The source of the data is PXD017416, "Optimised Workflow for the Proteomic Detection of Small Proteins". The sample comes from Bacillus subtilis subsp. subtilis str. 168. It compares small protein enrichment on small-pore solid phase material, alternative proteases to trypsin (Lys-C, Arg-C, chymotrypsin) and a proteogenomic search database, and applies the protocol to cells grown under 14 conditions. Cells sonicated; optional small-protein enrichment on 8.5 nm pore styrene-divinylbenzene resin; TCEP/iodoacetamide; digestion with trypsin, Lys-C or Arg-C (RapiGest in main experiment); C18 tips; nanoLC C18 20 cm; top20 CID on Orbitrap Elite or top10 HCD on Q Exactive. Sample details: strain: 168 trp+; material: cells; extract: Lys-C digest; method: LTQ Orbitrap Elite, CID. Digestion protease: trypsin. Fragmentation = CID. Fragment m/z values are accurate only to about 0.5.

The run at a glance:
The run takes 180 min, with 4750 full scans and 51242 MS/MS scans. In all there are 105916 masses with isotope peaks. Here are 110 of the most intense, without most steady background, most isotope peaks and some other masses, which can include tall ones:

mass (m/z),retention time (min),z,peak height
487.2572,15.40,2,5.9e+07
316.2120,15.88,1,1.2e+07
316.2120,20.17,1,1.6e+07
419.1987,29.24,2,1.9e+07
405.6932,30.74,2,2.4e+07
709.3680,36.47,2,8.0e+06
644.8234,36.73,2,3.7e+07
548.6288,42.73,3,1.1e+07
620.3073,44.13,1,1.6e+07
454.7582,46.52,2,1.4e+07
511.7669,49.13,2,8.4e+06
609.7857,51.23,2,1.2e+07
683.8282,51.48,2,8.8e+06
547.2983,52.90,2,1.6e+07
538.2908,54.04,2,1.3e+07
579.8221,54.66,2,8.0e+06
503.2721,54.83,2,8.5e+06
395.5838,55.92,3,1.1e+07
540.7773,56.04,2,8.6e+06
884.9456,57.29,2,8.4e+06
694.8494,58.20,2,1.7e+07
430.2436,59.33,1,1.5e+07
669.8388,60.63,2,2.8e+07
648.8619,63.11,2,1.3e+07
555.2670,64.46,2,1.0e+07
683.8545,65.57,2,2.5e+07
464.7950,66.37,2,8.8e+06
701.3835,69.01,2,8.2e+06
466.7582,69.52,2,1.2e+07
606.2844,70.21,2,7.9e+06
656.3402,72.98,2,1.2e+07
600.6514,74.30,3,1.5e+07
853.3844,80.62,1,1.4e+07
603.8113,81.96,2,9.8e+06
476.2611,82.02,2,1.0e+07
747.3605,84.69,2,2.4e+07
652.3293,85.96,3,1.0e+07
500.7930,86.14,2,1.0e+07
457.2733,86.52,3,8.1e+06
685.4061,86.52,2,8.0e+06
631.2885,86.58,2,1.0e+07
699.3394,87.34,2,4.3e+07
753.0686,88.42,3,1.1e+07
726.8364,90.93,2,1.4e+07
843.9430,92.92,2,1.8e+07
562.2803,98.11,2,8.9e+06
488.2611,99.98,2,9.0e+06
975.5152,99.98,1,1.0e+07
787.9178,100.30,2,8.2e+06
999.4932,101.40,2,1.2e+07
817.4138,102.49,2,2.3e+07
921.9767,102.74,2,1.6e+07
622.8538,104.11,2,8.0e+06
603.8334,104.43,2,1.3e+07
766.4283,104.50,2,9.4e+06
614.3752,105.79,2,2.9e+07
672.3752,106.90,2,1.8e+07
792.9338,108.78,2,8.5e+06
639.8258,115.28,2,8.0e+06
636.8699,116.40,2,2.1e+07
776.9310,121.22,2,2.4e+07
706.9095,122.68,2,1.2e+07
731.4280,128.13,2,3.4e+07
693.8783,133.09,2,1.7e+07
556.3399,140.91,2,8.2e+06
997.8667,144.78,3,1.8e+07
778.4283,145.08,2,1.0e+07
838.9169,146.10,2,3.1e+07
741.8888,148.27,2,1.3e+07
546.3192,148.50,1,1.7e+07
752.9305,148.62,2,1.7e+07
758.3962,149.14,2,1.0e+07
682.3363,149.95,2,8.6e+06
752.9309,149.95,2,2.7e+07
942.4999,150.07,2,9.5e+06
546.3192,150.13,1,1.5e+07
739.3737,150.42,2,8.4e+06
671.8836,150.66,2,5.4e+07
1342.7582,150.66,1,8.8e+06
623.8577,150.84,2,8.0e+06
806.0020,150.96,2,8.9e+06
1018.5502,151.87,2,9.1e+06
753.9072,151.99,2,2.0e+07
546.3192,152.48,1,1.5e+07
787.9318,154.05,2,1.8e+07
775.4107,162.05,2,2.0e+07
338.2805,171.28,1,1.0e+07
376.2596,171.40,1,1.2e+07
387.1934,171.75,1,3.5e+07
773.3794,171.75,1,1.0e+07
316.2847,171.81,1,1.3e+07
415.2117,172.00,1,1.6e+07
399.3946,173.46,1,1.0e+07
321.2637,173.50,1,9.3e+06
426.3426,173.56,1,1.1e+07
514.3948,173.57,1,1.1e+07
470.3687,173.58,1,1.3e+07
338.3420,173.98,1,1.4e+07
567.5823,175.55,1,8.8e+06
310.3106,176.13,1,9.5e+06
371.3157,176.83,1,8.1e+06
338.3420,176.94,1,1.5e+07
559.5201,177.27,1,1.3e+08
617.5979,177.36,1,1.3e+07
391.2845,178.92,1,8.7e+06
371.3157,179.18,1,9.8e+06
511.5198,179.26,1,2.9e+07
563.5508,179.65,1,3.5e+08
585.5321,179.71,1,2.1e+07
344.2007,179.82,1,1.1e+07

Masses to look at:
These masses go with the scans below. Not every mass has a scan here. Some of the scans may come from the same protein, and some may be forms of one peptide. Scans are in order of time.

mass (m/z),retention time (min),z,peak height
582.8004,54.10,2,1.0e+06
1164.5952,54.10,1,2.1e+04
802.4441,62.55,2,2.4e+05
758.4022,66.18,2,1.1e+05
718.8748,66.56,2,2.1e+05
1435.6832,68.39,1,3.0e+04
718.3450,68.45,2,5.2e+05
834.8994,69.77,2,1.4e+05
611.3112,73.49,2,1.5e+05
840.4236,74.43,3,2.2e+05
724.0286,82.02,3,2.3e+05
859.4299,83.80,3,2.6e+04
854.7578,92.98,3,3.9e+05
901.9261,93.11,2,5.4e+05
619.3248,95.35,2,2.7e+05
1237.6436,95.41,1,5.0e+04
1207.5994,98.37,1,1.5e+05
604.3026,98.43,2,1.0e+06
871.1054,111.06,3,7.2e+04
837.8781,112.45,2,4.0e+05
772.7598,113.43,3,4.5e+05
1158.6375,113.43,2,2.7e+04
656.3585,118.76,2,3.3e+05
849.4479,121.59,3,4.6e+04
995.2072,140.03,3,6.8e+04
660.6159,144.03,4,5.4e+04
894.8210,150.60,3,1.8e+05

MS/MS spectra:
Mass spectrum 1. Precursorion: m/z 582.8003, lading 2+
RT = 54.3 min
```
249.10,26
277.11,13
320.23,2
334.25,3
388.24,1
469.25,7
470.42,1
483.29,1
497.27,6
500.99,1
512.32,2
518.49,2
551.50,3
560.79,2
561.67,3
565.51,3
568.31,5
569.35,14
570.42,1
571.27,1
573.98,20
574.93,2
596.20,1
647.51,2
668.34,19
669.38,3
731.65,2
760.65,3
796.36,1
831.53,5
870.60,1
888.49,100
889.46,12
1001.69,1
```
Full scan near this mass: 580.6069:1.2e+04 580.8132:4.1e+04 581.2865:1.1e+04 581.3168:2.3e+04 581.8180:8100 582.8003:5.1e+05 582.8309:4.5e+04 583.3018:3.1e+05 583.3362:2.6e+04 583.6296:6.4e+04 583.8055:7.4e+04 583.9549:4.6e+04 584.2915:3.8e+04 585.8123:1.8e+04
Best hit: YIGYVGTYTK
Match confidence: firm
From: 6-phosphogluconolactonase (pgl, O34499)
Labelled peaks:
- 512.32: y4
- 569.35: y5
- 668.34: y6
- 831.53: y7
- 888.49: y8
- 277.11: b2
- 334.25: b3
- 497.27: b4
- 249.10: a2
- 469.25: a4
- 568.31: a5
- 573.98: precursor-H2O 2+
- 570.42: y5 isotope
- 669.38: y6 isotope
- 889.46: y8 isotope

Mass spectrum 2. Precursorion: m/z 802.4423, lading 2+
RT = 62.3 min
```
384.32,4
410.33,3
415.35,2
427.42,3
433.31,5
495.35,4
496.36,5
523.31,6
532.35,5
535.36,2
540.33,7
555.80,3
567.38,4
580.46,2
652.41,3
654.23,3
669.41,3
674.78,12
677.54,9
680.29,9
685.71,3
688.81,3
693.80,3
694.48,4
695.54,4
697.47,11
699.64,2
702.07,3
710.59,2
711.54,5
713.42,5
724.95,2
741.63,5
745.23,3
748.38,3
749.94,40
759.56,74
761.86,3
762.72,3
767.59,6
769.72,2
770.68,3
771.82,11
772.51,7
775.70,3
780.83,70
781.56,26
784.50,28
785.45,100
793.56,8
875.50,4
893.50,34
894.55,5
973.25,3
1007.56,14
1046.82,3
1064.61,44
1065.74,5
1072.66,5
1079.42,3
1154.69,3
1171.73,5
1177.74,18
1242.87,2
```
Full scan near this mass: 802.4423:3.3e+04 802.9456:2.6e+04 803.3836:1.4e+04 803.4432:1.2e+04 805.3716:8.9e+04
Best hit: LAAK(carb)LGNPTYVATNK
Match confidence: fair
Next best: (carb)-LAAKLGNPTYVATNK [speculative]
From: 6-phosphogluconolactonase (pgl, O34499)
Labelled peaks (best match):
- 433.31: y4
- 532.35: y5
- 695.54: y6
- 893.50: y8
- 1007.56: y9
- 1064.61: y10
- 1177.74: y11
- 674.78: y12 2+
- 427.42: b4
- 540.33: b5
- 711.54: b7
- 1072.66: b10
- 1171.73: b11
- 1242.87: b12
- 415.35: y4-H2O
- 677.54: y6-H2O
- 875.50: y8-H2O
- 410.33: b4-NH3
- 523.31: b5-NH3
- 694.48: b7-NH3
- 1154.69: b11-NH3
- 894.55: y8 isotope
- 1065.74: y10 isotope

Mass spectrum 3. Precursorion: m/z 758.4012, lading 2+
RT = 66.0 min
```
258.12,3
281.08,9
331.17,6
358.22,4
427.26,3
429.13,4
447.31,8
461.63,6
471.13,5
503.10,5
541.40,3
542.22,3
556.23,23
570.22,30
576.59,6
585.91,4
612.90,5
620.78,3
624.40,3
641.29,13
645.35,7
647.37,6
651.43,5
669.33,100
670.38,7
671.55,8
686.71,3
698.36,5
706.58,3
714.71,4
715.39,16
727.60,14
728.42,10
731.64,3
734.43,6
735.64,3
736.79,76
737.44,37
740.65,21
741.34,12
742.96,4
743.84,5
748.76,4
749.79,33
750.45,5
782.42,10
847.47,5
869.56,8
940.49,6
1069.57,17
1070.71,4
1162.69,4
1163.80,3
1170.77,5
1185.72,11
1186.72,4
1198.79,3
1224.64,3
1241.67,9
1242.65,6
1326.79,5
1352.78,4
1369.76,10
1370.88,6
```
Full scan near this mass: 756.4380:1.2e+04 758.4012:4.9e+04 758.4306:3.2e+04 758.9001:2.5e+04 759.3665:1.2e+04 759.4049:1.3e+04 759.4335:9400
Best hit: (carb)-MRPLQISAETAQK
Match confidence: good
From: Uncharacterized protein YycC (yycC, P37481)
Labelled peaks:
- 447.31: y4
- 647.37: y6
- 734.43: y7
- 847.47: y8
- 1185.72: y11
- 671.55: y12 2+
- 331.17: b2
- 541.40: b4
- 669.33: b5
- 782.42: b6
- 869.56: b7
- 940.49: b8
- 1069.57: b9
- 1170.77: b10
- 1241.67: b11
- 1369.76: b12
- 258.12: y2-NH3
- 651.43: b5-H2O
- 1224.64: b11-NH3
- 1352.78: b12-NH3
- 641.29: a5
- 749.79: precursor-H2O 2+
- 670.38: b5 isotope
- 1186.72: y11 isotope
- 1242.65: b11 isotope
- 1370.88: b12 isotope

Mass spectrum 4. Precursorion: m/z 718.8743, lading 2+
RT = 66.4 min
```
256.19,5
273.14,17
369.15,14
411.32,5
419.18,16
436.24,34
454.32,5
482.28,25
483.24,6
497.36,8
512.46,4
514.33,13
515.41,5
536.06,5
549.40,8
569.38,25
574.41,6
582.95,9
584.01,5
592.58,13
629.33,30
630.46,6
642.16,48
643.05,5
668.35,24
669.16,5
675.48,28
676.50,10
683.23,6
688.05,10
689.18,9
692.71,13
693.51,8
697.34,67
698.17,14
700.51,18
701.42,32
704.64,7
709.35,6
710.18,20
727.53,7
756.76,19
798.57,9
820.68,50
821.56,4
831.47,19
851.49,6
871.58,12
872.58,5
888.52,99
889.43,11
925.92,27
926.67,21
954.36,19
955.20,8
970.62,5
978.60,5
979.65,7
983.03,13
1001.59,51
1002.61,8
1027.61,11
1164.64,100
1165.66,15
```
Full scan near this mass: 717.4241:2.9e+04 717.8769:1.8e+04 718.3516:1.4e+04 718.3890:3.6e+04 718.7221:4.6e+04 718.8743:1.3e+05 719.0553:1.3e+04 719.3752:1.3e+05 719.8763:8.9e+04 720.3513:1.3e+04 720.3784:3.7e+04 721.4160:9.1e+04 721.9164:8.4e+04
Against scan 1, this peptide measures about 272.15 Da heavier. The peaks in common include scan 1's y4, y5, y6, y7 and y8. Shifted by that mass: that scan's b2 to 549.40 (b4 here).
Best hit: (carb)-TKYIGYVGTYTK
Match confidence: fair
Next best: TK(carb)YIGYVGTYTK [speculative]
From: 6-phosphogluconolactonase (pgl, O34499)
Labelled peaks (best match):
- 411.32: y3
- 512.46: y4
- 569.38: y5
- 668.35: y6
- 831.47: y7
- 888.52: y8
- 1001.59: y9
- 1164.64: y10
- 582.95: y10 2+
- 273.14: b2
- 436.24: b3
- 549.40: b4
- 256.19: b2-NH3
- 419.18: b3-NH3
- 851.49: b7-NH3
- 710.18: precursor-H2O 2+
- 669.16: y6 isotope
- 889.43: y8 isotope
- 1002.61: y9 isotope
- 1165.66: y10 isotope

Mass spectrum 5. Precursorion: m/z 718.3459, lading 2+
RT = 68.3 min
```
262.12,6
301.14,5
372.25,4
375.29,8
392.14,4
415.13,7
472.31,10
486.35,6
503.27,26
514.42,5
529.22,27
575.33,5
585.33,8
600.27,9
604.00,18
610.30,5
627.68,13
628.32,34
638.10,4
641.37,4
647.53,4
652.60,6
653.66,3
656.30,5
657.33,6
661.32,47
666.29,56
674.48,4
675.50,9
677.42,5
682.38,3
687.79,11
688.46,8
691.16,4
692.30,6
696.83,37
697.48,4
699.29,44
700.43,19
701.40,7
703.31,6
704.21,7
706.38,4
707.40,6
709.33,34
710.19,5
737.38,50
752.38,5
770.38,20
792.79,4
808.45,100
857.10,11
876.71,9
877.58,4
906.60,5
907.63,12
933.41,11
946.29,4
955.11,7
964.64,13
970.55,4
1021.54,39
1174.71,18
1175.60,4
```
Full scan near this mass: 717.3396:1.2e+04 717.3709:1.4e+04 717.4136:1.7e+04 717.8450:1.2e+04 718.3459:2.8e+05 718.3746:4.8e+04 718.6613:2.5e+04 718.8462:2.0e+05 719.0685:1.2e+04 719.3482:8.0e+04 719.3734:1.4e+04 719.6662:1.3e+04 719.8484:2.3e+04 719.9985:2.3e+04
Best hit: (carb)-ADGQGGVAAYQIDK
Match confidence: good
From: 6-phosphogluconolactonase (pgl, O34499)
Labelled peaks:
- 262.12: y2
- 375.29: y3
- 503.27: y4
- 666.29: y5
- 737.38: y6
- 808.45: y7
- 907.63: y8
- 964.64: y9
- 1021.54: y10
- 575.33: y11 2+
- 604.00: y12 2+
- 661.32: y13 2+
- 415.13: b4
- 472.31: b5
- 529.22: b6
- 628.32: b7
- 699.29: b8
- 770.38: b9
- 933.41: b10
- 1174.71: b12
- 486.35: y4-NH3
- 610.30: b7-H2O
- 682.38: b8-NH3
- 752.38: b9-H2O
- 600.27: a7
- 709.33: precursor-H2O 2+
- 700.43: b8 isotope
- 1175.60: b12 isotope

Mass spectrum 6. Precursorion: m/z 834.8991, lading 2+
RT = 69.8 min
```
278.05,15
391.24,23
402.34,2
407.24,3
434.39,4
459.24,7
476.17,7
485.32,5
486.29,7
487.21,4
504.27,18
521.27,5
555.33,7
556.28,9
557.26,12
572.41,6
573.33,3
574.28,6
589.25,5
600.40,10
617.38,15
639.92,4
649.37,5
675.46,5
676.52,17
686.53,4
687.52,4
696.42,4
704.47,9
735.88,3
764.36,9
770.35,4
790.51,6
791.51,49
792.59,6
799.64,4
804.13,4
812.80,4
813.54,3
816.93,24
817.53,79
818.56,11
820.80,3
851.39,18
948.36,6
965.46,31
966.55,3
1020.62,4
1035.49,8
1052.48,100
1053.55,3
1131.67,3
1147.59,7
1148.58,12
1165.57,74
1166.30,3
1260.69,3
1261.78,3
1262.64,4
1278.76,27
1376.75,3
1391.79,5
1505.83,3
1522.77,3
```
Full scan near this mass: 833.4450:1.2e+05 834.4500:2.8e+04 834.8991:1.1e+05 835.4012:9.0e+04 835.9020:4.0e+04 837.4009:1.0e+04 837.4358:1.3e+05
Best hit: YNIILSNSDQNMEK
Match confidence: firm
From: Catabolite control protein A (ccpA, P25144)
Labelled peaks:
- 407.24: y3
- 521.27: y4
- 649.37: y5
- 764.36: y6
- 851.39: y7
- 965.46: y8
- 1052.48: y9
- 1165.57: y10
- 1278.76: y11
- 639.92: y11 2+
- 1391.79: y12
- 696.42: y12 2+
- 278.05: b2
- 391.24: b3
- 617.38: b5
- 704.47: b6
- 1020.62: b9
- 1148.58: b10
- 1262.64: b11
- 1522.77: b13
- 948.36: y8-NH3
- 1035.49: y9-NH3
- 1147.59: y10-H2O
- 1260.69: y11-H2O
- 486.29: b4-H2O
- 600.40: b5-NH3
- 686.53: b6-H2O
- 1131.67: b10-NH3
- 1376.75: b12-NH3
- 676.52: a6
- 790.51: a7
- 504.27: b4 or y4-NH3
- 966.55: y8 isotope
- 1053.55: y9 isotope

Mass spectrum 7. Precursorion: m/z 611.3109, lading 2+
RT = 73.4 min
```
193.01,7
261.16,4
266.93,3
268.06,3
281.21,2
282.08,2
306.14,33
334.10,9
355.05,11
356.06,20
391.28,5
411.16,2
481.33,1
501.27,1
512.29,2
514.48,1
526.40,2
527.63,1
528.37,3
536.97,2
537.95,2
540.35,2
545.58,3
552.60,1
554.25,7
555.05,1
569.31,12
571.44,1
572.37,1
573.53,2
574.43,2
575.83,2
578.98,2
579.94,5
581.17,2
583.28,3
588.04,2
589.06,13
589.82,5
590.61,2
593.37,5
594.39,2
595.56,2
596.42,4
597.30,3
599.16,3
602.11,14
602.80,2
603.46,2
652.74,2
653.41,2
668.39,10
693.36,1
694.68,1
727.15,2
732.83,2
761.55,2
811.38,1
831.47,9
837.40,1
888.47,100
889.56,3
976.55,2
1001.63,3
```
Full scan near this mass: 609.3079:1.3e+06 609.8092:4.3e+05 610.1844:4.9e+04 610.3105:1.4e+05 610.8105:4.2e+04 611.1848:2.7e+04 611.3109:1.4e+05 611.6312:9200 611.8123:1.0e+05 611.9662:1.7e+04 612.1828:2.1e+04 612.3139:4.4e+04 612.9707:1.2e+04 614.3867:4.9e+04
Relative to scan 1, this peptide measures about 57.02 Da heavier. Shared peaks include scan 1's y4, y5, y6, y7 and y8. Shifted by that mass: scan 1's b2 to 334.10, b3 to 391.28, b4 to 554.25.
Best hit: (cam)-YIGYVGTYTK
Match confidence: good
From: 6-phosphogluconolactonase (pgl, O34499)
Labelled peaks:
- 512.29: y4
- 569.31: y5
- 668.39: y6
- 831.47: y7
- 888.47: y8
- 1001.63: y9
- 334.10: b2
- 391.28: b3
- 554.25: b4
- 653.41: b5
- 306.14: a2
- 602.11: precursor-H2O 2+
- 555.05: b4 isotope
- 889.56: y8 isotope

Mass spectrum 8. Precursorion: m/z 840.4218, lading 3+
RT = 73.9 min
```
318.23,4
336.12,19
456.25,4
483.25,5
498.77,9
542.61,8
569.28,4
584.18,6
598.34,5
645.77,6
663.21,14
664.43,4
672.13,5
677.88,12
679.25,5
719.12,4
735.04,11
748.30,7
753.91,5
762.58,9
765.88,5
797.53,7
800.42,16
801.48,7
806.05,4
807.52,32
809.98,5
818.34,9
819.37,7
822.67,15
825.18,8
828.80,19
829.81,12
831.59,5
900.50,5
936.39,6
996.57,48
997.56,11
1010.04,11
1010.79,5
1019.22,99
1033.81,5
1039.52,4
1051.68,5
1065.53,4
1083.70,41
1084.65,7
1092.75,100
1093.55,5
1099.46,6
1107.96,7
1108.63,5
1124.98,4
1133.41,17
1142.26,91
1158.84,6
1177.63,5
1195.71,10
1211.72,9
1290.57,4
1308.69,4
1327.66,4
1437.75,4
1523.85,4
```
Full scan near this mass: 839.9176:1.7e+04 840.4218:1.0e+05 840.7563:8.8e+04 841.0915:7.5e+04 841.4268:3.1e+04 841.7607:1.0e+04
Best hit: VHVFPVQEDGSLQSPVSEAAHTGK
Match confidence: firm
From: 6-phosphogluconolactonase (pgl, O34499)
Labelled peaks:
- 584.18: y6
- 800.42: y8
- 996.57: y10
- 498.77: y10 2+
- 1083.70: y11
- 542.61: y11 2+
- 1211.72: y12
- 663.21: y13 2+
- 735.04: y15 2+
- 1019.22: y20 2+
- 1092.75: y21 2+
- 1142.26: y22 2+
- 336.12: b3
- 483.25: b4
- 807.52: b7
- 936.39: b8
- 1051.68: b9
- 1108.63: b10
- 1195.71: b11
- 1308.69: b12
- 719.12: b13 2+
- 1523.85: b14
- 762.58: b14 2+
- 1039.52: b20 2+
- 1158.84: b22 2+
- 1065.53: y11-H2O
- 1010.04: y20-H2O 2+
- 1133.41: y22-H2O 2+
- 318.23: b3-H2O
- 1177.63: b11-H2O
- 801.48: y8 isotope
- 997.56: y10 isotope
- 1084.65: y11 isotope

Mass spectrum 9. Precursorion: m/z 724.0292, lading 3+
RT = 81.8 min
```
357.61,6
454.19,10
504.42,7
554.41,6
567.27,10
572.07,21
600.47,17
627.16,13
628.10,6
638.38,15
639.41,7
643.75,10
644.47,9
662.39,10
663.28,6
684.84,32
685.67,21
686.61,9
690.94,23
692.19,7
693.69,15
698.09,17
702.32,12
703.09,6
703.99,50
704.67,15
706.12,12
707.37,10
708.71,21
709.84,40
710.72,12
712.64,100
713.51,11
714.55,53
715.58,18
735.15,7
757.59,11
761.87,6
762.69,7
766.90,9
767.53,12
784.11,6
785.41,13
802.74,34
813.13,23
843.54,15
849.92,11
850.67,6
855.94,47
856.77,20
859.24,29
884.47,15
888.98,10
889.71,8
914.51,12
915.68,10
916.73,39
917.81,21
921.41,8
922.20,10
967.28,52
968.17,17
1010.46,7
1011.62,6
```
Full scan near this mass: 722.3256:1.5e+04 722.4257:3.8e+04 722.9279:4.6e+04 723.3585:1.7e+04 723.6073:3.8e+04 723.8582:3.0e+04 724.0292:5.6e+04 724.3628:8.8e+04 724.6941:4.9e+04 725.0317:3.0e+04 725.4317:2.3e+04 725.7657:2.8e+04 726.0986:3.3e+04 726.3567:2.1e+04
Best hit: (carb)-GHTDIAFVSGPMAEPINRSK
Match confidence: fair
From: Catabolite control protein A (ccpA, P25144), if the peptide is right
Labelled peaks:
- 504.42: y4
- 714.55: y6
- 843.54: y7
- 914.51: y8
- 572.07: y10 2+
- 643.75: y12 2+
- 693.69: y13 2+
- 766.90: y14 2+
- 802.74: y15 2+
- 859.24: y16 2+
- 916.73: y17 2+
- 967.28: y18 2+
- 454.19: b4
- 567.27: b5
- 638.38: b6
- 785.41: b7
- 884.47: b8
- 1010.46: b10-H2O
- 554.41: b11-H2O 2+
- 600.47: y11 2+ or y5-NH3
- 639.41: b6 isotope
- 715.58: y6 isotope
- 1011.62: b10-H2O isotope

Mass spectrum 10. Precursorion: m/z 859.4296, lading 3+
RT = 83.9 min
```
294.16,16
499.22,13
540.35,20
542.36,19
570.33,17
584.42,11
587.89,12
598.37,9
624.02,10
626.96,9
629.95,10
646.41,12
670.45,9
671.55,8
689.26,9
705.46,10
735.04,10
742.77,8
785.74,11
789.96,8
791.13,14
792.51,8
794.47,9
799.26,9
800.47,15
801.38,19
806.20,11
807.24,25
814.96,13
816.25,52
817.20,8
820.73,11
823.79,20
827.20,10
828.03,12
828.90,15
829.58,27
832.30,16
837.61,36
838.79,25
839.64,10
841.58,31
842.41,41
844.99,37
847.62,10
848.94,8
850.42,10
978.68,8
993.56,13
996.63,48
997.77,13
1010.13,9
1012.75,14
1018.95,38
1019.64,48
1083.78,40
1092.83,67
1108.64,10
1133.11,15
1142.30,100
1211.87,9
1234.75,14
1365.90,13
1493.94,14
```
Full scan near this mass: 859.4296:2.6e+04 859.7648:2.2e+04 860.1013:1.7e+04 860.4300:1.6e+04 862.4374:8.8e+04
Best hit: (cam)-VHVFPVQEDGSLQSPVSEAAHTGK
Match confidence: tentative
Next best: VH(cam)VFPVQEDGSLQSPVSEAAHTGK [speculative]
From: 6-phosphogluconolactonase (pgl, O34499), if the peptide is right
Labelled peaks (best match):
- 584.42: y6
- 800.47: y8
- 996.63: y10
- 1083.78: y11
- 542.36: y11 2+
- 1211.87: y12
- 735.04: y15 2+
- 792.51: y16 2+
- 1018.95: y20 2+
- 1092.83: y21 2+
- 1142.30: y22 2+
- 294.16: b2
- 540.35: b4
- 993.56: b8
- 1108.64: b9
- 626.96: b11 2+
- 1365.90: b12
- 1493.94: b13
- 791.13: b14 2+
- 978.68: y10-H2O
- 847.62: b7-NH3
- 1234.75: b11-H2O
- 997.77: y10 isotope

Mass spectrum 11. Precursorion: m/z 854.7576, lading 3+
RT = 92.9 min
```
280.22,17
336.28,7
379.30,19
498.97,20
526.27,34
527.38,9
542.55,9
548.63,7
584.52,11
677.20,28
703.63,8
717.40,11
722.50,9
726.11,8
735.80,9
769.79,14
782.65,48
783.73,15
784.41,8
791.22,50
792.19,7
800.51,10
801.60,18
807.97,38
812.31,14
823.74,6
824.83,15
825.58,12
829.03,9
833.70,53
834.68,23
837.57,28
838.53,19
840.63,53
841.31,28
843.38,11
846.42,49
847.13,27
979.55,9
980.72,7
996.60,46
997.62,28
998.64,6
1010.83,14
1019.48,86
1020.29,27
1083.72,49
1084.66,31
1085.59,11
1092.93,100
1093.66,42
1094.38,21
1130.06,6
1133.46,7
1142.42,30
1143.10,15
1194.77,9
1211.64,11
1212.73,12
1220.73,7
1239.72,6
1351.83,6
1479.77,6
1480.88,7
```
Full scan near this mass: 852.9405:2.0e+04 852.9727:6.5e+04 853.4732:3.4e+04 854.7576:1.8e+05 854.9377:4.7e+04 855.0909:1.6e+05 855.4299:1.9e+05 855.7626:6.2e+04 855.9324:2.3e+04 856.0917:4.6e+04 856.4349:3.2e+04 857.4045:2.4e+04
Best hit: (carb)-VHVFPVQEDGSLQSPVSEAAHTGK
Match confidence: speculative
From: 6-phosphogluconolactonase (pgl, O34499), if the peptide is right
Labelled peaks:
- 584.52: y6
- 800.51: y8
- 996.60: y10
- 498.97: y10 2+
- 1083.72: y11
- 542.55: y11 2+
- 1211.64: y12
- 1019.48: y20 2+
- 1092.93: y21 2+
- 1142.42: y22 2+
- 280.22: b2
- 379.30: b3
- 526.27: b4
- 722.50: b6
- 979.55: b8
- 1094.38: b9
- 1351.83: b12
- 1479.77: b13
- 726.11: y15-H2O 2+
- 1220.73: b11-H2O
- 823.74: b15-H2O 2+
- 527.38: b4 isotope
- 997.62: y10 isotope
- 1084.66: y11 isotope
- 1480.88: b13 isotope

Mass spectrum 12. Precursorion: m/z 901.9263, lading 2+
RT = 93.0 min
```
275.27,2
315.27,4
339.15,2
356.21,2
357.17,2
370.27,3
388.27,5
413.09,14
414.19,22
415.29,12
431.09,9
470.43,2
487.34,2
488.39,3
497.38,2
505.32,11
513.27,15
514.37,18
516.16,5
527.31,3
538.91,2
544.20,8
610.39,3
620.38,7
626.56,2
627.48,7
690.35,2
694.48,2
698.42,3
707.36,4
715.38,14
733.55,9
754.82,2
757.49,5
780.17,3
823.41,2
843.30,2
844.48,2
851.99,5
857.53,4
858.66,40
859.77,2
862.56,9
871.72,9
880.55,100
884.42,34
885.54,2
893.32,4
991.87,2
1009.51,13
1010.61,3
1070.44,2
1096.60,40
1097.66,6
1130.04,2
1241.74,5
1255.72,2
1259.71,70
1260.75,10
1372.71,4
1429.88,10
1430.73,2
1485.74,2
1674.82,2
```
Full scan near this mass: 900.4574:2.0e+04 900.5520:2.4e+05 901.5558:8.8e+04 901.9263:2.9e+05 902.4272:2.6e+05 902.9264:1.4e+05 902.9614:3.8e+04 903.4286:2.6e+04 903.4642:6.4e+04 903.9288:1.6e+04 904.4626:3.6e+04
Best hit: (carb)-GGSEGIYSFELDTEKK
Match confidence: fair
From: 6-phosphogluconolactonase (pgl, O34499), if the peptide is right
Labelled peaks:
- 275.27: y2
- 505.32: y4
- 620.38: y5
- 733.55: y6
- 862.56: y7
- 1009.51: y8
- 1096.60: y9
- 1259.71: y10
- 1372.71: y11
- 1429.88: y12
- 780.17: y13 2+
- 823.41: y14 2+
- 851.99: y15 2+
- 431.09: b5
- 544.20: b6
- 707.36: b7
- 1070.44: b10
- 487.34: y4-H2O
- 488.39: y4-NH3
- 844.48: y7-H2O
- 1241.74: y10-H2O
- 356.21: b4-H2O
- 357.17: b4-NH3
- 413.09: b5-H2O
- 414.19: b5-NH3
- 516.16: a6
- 715.38: y12 2+ or y6-H2O
- 1010.61: y8 isotope
- 1097.66: y9 isotope
- 1260.75: y10 isotope
- 1430.73: y12 isotope

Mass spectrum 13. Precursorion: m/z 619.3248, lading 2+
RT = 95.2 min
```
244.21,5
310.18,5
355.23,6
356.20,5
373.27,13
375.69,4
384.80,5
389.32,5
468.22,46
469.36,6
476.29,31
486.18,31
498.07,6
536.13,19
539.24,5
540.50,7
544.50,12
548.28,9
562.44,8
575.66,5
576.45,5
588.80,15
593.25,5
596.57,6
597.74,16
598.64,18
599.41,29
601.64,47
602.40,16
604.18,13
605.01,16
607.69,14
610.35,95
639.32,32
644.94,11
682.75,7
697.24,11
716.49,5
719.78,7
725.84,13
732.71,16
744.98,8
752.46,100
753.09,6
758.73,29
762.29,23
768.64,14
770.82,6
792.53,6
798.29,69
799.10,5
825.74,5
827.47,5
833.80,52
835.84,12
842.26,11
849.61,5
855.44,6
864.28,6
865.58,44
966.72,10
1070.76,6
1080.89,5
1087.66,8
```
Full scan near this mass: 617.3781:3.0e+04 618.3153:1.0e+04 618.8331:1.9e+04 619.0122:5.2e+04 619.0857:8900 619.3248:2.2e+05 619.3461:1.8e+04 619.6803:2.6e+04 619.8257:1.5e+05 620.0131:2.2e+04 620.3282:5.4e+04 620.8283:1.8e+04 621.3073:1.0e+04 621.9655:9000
Best hit: (carb)-NNTILYSIEK
Match confidence: good
From: 6-phosphogluconolactonase (pgl, O34499)
Labelled peaks:
- 389.32: y3
- 476.29: y4
- 639.32: y5
- 752.46: y6
- 865.58: y7
- 966.72: y8
- 373.27: b3
- 486.18: b4
- 599.41: b5
- 762.29: b6
- 849.61: b7
- 355.23: b3-H2O
- 468.22: b4-H2O
- 244.21: a2
- 610.35: precursor-H2O 2+

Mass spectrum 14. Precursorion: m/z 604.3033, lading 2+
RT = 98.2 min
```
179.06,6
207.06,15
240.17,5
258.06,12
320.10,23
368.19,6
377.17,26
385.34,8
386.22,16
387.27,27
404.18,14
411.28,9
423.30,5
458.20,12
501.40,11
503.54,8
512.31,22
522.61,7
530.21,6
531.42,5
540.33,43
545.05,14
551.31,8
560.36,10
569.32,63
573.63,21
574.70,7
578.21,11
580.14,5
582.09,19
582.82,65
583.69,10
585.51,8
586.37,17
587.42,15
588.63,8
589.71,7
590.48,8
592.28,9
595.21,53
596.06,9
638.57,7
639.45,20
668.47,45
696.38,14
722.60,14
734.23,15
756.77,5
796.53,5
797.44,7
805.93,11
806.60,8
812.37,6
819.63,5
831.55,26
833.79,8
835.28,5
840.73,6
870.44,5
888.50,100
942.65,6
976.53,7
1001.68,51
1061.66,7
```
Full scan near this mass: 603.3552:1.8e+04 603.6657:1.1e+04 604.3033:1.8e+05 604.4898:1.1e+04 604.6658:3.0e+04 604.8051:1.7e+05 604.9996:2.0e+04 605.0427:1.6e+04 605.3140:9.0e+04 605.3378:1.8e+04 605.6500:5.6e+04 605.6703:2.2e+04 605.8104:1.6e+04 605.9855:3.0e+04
Compared with scan 7, this peptide measures about 14.02 Da lighter. The peaks in common include that scan's y4, y5, y6, y7, y8 and y9. Moved by the same mass: scan 7's b2 to 320.10, b3 to 377.17, b4 to 540.33, b5 to 639.45.
Best hit: (carb)-YIGYVGTYTK
Match confidence: good
From: 6-phosphogluconolactonase (pgl, O34499)
Labelled peaks:
- 411.28: y3
- 512.31: y4
- 569.32: y5
- 668.47: y6
- 831.55: y7
- 888.50: y8
- 1001.68: y9
- 501.40: y9 2+
- 207.06: b1
- 320.10: b2
- 377.17: b3
- 540.33: b4
- 639.45: b5
- 696.38: b6
- 797.44: b7
- 1061.66: b9
- 551.31: y5-H2O
- 870.44: y8-H2O
- 942.65: b8-H2O
- 179.06: a1
- 595.21: precursor-H2O 2+

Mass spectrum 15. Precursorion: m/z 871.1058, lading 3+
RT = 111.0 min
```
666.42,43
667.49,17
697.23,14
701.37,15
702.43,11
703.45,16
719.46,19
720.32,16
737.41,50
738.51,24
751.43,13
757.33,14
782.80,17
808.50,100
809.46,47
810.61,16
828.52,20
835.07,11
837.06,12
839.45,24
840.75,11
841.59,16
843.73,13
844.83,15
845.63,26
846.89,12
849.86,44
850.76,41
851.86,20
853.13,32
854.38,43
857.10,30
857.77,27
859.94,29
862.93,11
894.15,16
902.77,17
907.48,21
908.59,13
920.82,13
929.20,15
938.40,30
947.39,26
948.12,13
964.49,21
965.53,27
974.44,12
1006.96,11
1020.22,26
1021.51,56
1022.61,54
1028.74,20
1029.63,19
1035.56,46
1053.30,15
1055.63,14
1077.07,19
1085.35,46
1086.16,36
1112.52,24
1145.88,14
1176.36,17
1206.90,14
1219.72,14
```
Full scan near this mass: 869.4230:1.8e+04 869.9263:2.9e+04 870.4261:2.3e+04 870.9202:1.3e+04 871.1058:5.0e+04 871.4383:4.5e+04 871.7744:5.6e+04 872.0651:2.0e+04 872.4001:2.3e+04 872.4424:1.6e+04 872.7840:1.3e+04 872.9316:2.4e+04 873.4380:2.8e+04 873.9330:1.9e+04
Relative to scan 5, the neutral mass is about 1175.62 Da heavier. Shared peaks include scan 5's y5, y6, y7, y8, y9 and y10.
Best hit: NNTILYSIEK(carb)ADGQGGVAAYQIDK
Match confidence: fair
From: 6-phosphogluconolactonase (pgl, O34499), if the peptide is right
Labelled peaks:
- 666.42: y5
- 737.41: y6
- 808.50: y7
- 907.48: y8
- 964.49: y9
- 1021.51: y10
- 846.89: y16 2+
- 1028.74: y19 2+
- 1085.35: y20 2+
- 1219.72: b10
- 703.45: b12 2+
- 853.13: b16 2+
- 701.37: b6-H2O
- 719.46: b6 or y6-H2O
- 667.49: y5 isotope
- 738.51: y6 isotope
- 809.46: y7 isotope
- 908.59: y8 isotope

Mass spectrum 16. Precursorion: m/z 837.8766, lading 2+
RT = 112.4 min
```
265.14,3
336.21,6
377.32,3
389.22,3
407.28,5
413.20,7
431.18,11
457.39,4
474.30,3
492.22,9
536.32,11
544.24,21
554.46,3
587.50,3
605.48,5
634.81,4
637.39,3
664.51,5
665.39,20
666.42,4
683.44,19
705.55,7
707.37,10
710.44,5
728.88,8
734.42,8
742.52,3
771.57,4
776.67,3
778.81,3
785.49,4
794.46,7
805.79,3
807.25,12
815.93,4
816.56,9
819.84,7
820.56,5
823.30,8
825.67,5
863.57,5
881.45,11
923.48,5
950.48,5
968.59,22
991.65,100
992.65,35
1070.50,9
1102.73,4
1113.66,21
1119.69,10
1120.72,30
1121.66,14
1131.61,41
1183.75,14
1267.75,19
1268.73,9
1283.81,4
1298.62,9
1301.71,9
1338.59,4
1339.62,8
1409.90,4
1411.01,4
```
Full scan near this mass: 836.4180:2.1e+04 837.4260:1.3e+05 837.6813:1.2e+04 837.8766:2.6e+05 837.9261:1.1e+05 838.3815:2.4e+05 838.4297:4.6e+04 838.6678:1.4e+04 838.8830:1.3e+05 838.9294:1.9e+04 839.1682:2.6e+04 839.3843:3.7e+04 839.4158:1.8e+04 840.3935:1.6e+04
Best hit: (carb)-GGSEGIYSFELDTEK
Match confidence: good
From: 6-phosphogluconolactonase (pgl, O34499)
Labelled peaks:
- 377.32: y3
- 492.22: y4
- 605.48: y5
- 734.42: y6
- 881.45: y7
- 968.59: y8
- 1131.61: y9
- 1301.71: y11
- 431.18: b5
- 544.24: b6
- 707.37: b7
- 794.46: b8
- 1070.50: b10
- 1183.75: b11
- 1298.62: b12
- 474.30: y4-H2O
- 863.57: y7-H2O
- 950.48: y8-H2O
- 1113.66: y9-H2O
- 1283.81: y11-H2O
- 413.20: b5-H2O
- 923.48: b9-H2O

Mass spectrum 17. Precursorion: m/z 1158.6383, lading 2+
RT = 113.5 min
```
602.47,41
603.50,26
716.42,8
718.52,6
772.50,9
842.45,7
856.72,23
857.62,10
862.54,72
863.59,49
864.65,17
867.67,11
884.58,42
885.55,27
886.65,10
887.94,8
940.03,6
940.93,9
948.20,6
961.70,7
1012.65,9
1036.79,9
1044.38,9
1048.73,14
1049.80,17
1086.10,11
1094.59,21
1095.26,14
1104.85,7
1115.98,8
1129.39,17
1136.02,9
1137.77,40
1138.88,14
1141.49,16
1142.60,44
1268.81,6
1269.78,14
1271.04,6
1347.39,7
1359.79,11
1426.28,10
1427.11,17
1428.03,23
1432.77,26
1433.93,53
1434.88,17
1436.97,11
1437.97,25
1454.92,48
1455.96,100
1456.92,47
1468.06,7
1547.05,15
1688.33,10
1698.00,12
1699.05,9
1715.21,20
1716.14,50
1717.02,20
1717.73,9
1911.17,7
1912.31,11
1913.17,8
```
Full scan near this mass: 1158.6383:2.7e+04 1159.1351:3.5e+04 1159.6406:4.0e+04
Best hit: ETGRLTLLPSTVSVPYPVC(cam)VK
Match confidence: good
From: 6-phosphogluconolactonase (pgl, O34499)
Labelled peaks:
- 602.47: y5
- 862.54: y7
- 961.70: y8
- 1048.73: y9
- 1432.77: y13
- 884.58: b8
- 1268.81: b12
- 1454.92: b14
- 1911.17: b18
- 867.67: b8-NH3
- 1436.97: b14-H2O
- 1437.97: b14-NH3
- 1698.00: b16-NH3
- 863.59: y7 isotope
- 885.55: b8 isotope
- 1699.05: b16-NH3 isotope

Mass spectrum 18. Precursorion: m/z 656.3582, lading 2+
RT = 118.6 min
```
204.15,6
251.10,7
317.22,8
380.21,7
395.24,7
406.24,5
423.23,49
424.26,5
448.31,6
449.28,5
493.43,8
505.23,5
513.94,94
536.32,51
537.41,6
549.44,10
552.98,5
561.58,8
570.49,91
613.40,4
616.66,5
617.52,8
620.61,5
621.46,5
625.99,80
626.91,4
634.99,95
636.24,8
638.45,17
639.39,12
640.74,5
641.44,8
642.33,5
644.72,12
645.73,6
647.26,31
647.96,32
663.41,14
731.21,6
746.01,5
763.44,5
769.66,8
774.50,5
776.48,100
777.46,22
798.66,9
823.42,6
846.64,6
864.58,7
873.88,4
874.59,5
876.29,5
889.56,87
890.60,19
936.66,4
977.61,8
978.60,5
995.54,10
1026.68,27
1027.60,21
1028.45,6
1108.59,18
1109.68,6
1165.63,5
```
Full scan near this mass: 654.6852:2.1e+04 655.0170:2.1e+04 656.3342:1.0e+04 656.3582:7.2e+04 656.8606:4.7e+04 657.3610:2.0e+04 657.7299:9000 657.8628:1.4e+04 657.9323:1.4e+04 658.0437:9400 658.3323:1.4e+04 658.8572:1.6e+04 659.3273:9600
Best hit: (carb)-ELHLLNTMLGK
Match confidence: good
From: Catabolite control protein A (ccpA, P25144)
Labelled peaks:
- 204.15: y2
- 317.22: y3
- 448.31: y4
- 549.44: y5
- 663.41: y6
- 776.48: y7
- 889.56: y8
- 1026.68: y9
- 513.94: y9 2+
- 570.49: y10 2+
- 423.23: b3
- 536.32: b4
- 763.44: b6
- 864.58: b7
- 995.54: b8
- 1108.59: b9
- 1165.63: b10
- 406.24: b3-NH3
- 977.61: b8-H2O
- 395.24: a3
- 621.46: a5
- 647.26: precursor-H2O 2+
- 424.26: b3 isotope
- 537.41: b4 isotope
- 777.46: y7 isotope
- 890.60: y8 isotope
- 1027.60: y9 isotope
- 1109.68: b9 isotope

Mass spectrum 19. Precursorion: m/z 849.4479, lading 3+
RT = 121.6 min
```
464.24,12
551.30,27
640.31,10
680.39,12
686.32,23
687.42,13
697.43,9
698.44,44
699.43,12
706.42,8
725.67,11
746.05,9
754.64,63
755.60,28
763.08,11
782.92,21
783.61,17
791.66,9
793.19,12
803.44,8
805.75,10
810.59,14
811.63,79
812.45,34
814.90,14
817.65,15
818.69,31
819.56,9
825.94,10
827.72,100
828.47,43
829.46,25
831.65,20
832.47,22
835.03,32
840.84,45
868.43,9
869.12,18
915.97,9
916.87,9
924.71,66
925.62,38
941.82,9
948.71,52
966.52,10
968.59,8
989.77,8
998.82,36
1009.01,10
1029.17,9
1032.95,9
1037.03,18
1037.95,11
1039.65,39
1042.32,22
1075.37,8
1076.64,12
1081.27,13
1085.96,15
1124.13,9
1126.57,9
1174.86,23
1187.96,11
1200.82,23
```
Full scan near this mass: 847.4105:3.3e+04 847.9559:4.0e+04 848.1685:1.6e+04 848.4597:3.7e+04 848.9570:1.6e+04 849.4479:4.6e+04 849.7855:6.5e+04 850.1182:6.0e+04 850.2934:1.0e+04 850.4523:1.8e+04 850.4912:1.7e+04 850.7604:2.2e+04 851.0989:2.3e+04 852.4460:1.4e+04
Best hit: VVRQTLNIDPEDELILFSSETK
Match confidence: firm
From: Probable GTP-binding protein EngB (engB, P38424)
Labelled peaks:
- 464.24: y4
- 551.30: y5
- 698.44: y6
- 754.64: y13 2+
- 1174.86: y20 2+
- 1039.65: b9
- 998.82: b17 2+
- 1042.32: b18 2+
- 1085.96: b19 2+
- 1200.82: b21 2+
- 811.63: y7 or b7
- 868.43: y15 2+ or b15 2+
- 924.71: y8 or b8
- 699.43: y6 isotope

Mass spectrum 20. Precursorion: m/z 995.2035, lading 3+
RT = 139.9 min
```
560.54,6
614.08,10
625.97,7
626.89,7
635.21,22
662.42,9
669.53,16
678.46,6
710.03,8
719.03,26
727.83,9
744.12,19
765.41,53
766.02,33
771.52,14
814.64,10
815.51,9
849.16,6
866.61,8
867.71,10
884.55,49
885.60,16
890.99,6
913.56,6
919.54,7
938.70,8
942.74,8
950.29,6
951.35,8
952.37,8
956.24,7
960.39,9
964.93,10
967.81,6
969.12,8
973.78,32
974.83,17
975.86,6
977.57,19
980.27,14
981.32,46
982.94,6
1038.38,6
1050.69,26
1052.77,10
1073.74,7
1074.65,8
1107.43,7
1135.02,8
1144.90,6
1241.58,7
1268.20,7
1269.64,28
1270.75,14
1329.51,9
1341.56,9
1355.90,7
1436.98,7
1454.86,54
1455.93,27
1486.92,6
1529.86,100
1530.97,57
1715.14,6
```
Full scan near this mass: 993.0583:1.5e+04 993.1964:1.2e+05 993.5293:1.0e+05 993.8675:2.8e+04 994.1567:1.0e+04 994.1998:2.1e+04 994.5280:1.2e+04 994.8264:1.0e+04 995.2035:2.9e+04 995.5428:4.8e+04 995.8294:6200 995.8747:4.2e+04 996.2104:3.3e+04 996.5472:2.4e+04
Best hit: none found

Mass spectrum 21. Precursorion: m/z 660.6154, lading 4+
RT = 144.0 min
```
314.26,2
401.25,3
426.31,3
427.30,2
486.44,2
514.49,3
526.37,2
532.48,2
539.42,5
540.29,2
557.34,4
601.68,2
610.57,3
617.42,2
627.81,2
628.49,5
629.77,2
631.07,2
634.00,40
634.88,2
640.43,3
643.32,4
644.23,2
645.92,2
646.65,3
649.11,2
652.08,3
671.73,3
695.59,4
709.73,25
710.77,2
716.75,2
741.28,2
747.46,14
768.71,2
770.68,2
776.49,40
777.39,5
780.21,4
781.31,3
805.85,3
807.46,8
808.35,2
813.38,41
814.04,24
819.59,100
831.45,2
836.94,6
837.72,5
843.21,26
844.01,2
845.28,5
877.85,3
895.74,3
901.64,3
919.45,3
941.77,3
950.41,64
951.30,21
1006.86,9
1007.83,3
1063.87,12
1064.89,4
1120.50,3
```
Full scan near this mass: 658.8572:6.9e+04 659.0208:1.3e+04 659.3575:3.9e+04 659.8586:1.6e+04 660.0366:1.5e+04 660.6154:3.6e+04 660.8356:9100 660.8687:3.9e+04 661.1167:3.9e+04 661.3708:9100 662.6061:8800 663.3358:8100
Best hit: LAESLNLPLEQIMHMPQHILLAK
Match confidence: firm
From: Uncharacterized protein YycC (yycC, P37481)
Labelled peaks:
- 557.34: y5
- 845.28: y14 2+
- 950.41: y16 2+
- 634.00: y16 3+
- 1006.86: y17 2+
- 1063.87: y18 2+
- 709.73: y18 3+
- 747.46: y19 3+
- 776.49: y20 3+
- 819.59: y21 3+
- 843.21: y22 3+
- 401.25: b4
- 514.49: b5
- 628.49: b6
- 426.31: y4-H2O
- 539.42: y5-H2O
- 813.38: y21-H2O 3+
- 540.29: y5-H2O isotope

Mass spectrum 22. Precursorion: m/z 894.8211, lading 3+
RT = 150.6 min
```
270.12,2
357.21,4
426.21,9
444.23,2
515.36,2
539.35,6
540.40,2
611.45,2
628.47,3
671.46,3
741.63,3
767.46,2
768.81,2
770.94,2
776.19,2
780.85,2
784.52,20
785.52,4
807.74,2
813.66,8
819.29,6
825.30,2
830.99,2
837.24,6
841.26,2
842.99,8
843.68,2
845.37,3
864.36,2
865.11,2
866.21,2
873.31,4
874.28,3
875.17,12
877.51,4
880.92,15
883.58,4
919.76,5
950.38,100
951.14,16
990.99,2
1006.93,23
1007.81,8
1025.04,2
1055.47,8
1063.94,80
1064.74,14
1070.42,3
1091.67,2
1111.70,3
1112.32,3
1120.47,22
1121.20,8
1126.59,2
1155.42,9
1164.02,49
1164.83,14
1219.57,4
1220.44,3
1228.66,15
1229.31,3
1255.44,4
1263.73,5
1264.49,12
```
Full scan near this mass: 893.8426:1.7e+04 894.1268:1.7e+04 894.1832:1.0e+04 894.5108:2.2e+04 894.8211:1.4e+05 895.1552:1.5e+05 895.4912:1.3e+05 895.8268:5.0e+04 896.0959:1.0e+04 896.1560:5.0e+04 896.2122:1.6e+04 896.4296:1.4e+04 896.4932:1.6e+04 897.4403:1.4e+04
Relative to scan 21, this peptide measures about 43.01 Da heavier. Shared peaks include scan 21's y16 2+, y17 2+ and y22 3+.
Best hit: (carb)-LAESLNLPLEQIMHMPQHILLAK
Match confidence: good
From: Uncharacterized protein YycC (yycC, P37481)
Labelled peaks:
- 919.76: y8
- 950.38: y16 2+
- 1006.93: y17 2+
- 1164.02: y20 2+
- 1228.66: y21 2+
- 1263.73: y22 2+
- 842.99: y22 3+
- 357.21: b3
- 784.52: b7
- 767.46: b7-NH3
- 426.21: b4-H2O or y4-H2O
- 1063.94: y18 2+ or b18 2+
- 1120.47: y19 2+ or b19 2+
- 785.52: b7 isotope

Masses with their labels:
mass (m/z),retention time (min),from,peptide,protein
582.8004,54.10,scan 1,YIGYVGTYTK,pgl
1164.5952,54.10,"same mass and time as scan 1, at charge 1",YIGYVGTYTK,pgl
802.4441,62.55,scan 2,LAAK(carb)LGNPTYVATNK (site uncertain),pgl
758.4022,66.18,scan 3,(carb)-MRPLQISAETAQK,yycC
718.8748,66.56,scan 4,(carb)-TKYIGYVGTYTK (site uncertain),pgl
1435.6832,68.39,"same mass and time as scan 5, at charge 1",(carb)-ADGQGGVAAYQIDK,pgl
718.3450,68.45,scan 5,(carb)-ADGQGGVAAYQIDK,pgl
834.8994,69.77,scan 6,YNIILSNSDQNMEK,ccpA
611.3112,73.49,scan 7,(cam)-YIGYVGTYTK,pgl
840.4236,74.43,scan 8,VHVFPVQEDGSLQSPVSEAAHTGK,pgl
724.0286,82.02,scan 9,(carb)-GHTDIAFVSGPMAEPINRSK (uncertain),"ccpA, if the peptide is right"
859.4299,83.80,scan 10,(cam)-VHVFPVQEDGSLQSPVSEAAHTGK (only a guess),"pgl, if the peptide is right"
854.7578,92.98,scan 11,(carb)-VHVFPVQEDGSLQSPVSEAAHTGK (only a guess),"pgl, if the peptide is right"
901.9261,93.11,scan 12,(carb)-GGSEGIYSFELDTEKK (uncertain),"pgl, if the peptide is right"
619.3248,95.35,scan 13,(carb)-NNTILYSIEK,pgl
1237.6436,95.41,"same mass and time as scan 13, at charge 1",(carb)-NNTILYSIEK,pgl
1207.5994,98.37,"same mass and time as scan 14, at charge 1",(carb)-YIGYVGTYTK,pgl
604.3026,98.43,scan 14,(carb)-YIGYVGTYTK,pgl
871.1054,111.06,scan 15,NNTILYSIEK(carb)ADGQGGVAAYQIDK (uncertain),"pgl, if the peptide is right"
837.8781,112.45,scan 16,(carb)-GGSEGIYSFELDTEK,pgl
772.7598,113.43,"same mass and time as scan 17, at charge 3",ETGRLTLLPSTVSVPYPVC(cam)VK,pgl
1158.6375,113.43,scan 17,ETGRLTLLPSTVSVPYPVC(cam)VK,pgl
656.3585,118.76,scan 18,(carb)-ELHLLNTMLGK,ccpA
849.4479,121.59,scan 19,VVRQTLNIDPEDELILFSSETK,engB
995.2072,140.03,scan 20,unknown,-
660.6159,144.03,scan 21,LAESLNLPLEQIMHMPQHILLAK,yycC
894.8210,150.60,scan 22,(carb)-LAESLNLPLEQIMHMPQHILLAK,yycC

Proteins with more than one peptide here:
- Scans 1, 2, 4, 5, 7, 8, 13, 14, 16 and 17: 8 peptides of 6-phosphogluconolactonase (pgl, O34499). These scans cover residues 2-28, 36-74, 114-137 and 324-344 of its 349 residues. Scans 10, 11, 12 and 15 may belong here too.
- Scans 3, 21 and 22: 2 peptides of Uncharacterized protein YycC (yycC, P37481). These scans cover residues 1-36 of its 46 residues.
- Scans 6 and 18: 2 peptides of Catabolite control protein A (ccpA, P25144). These scans cover residues 92-116 of its 334 residues. Scan 9 may belong here too.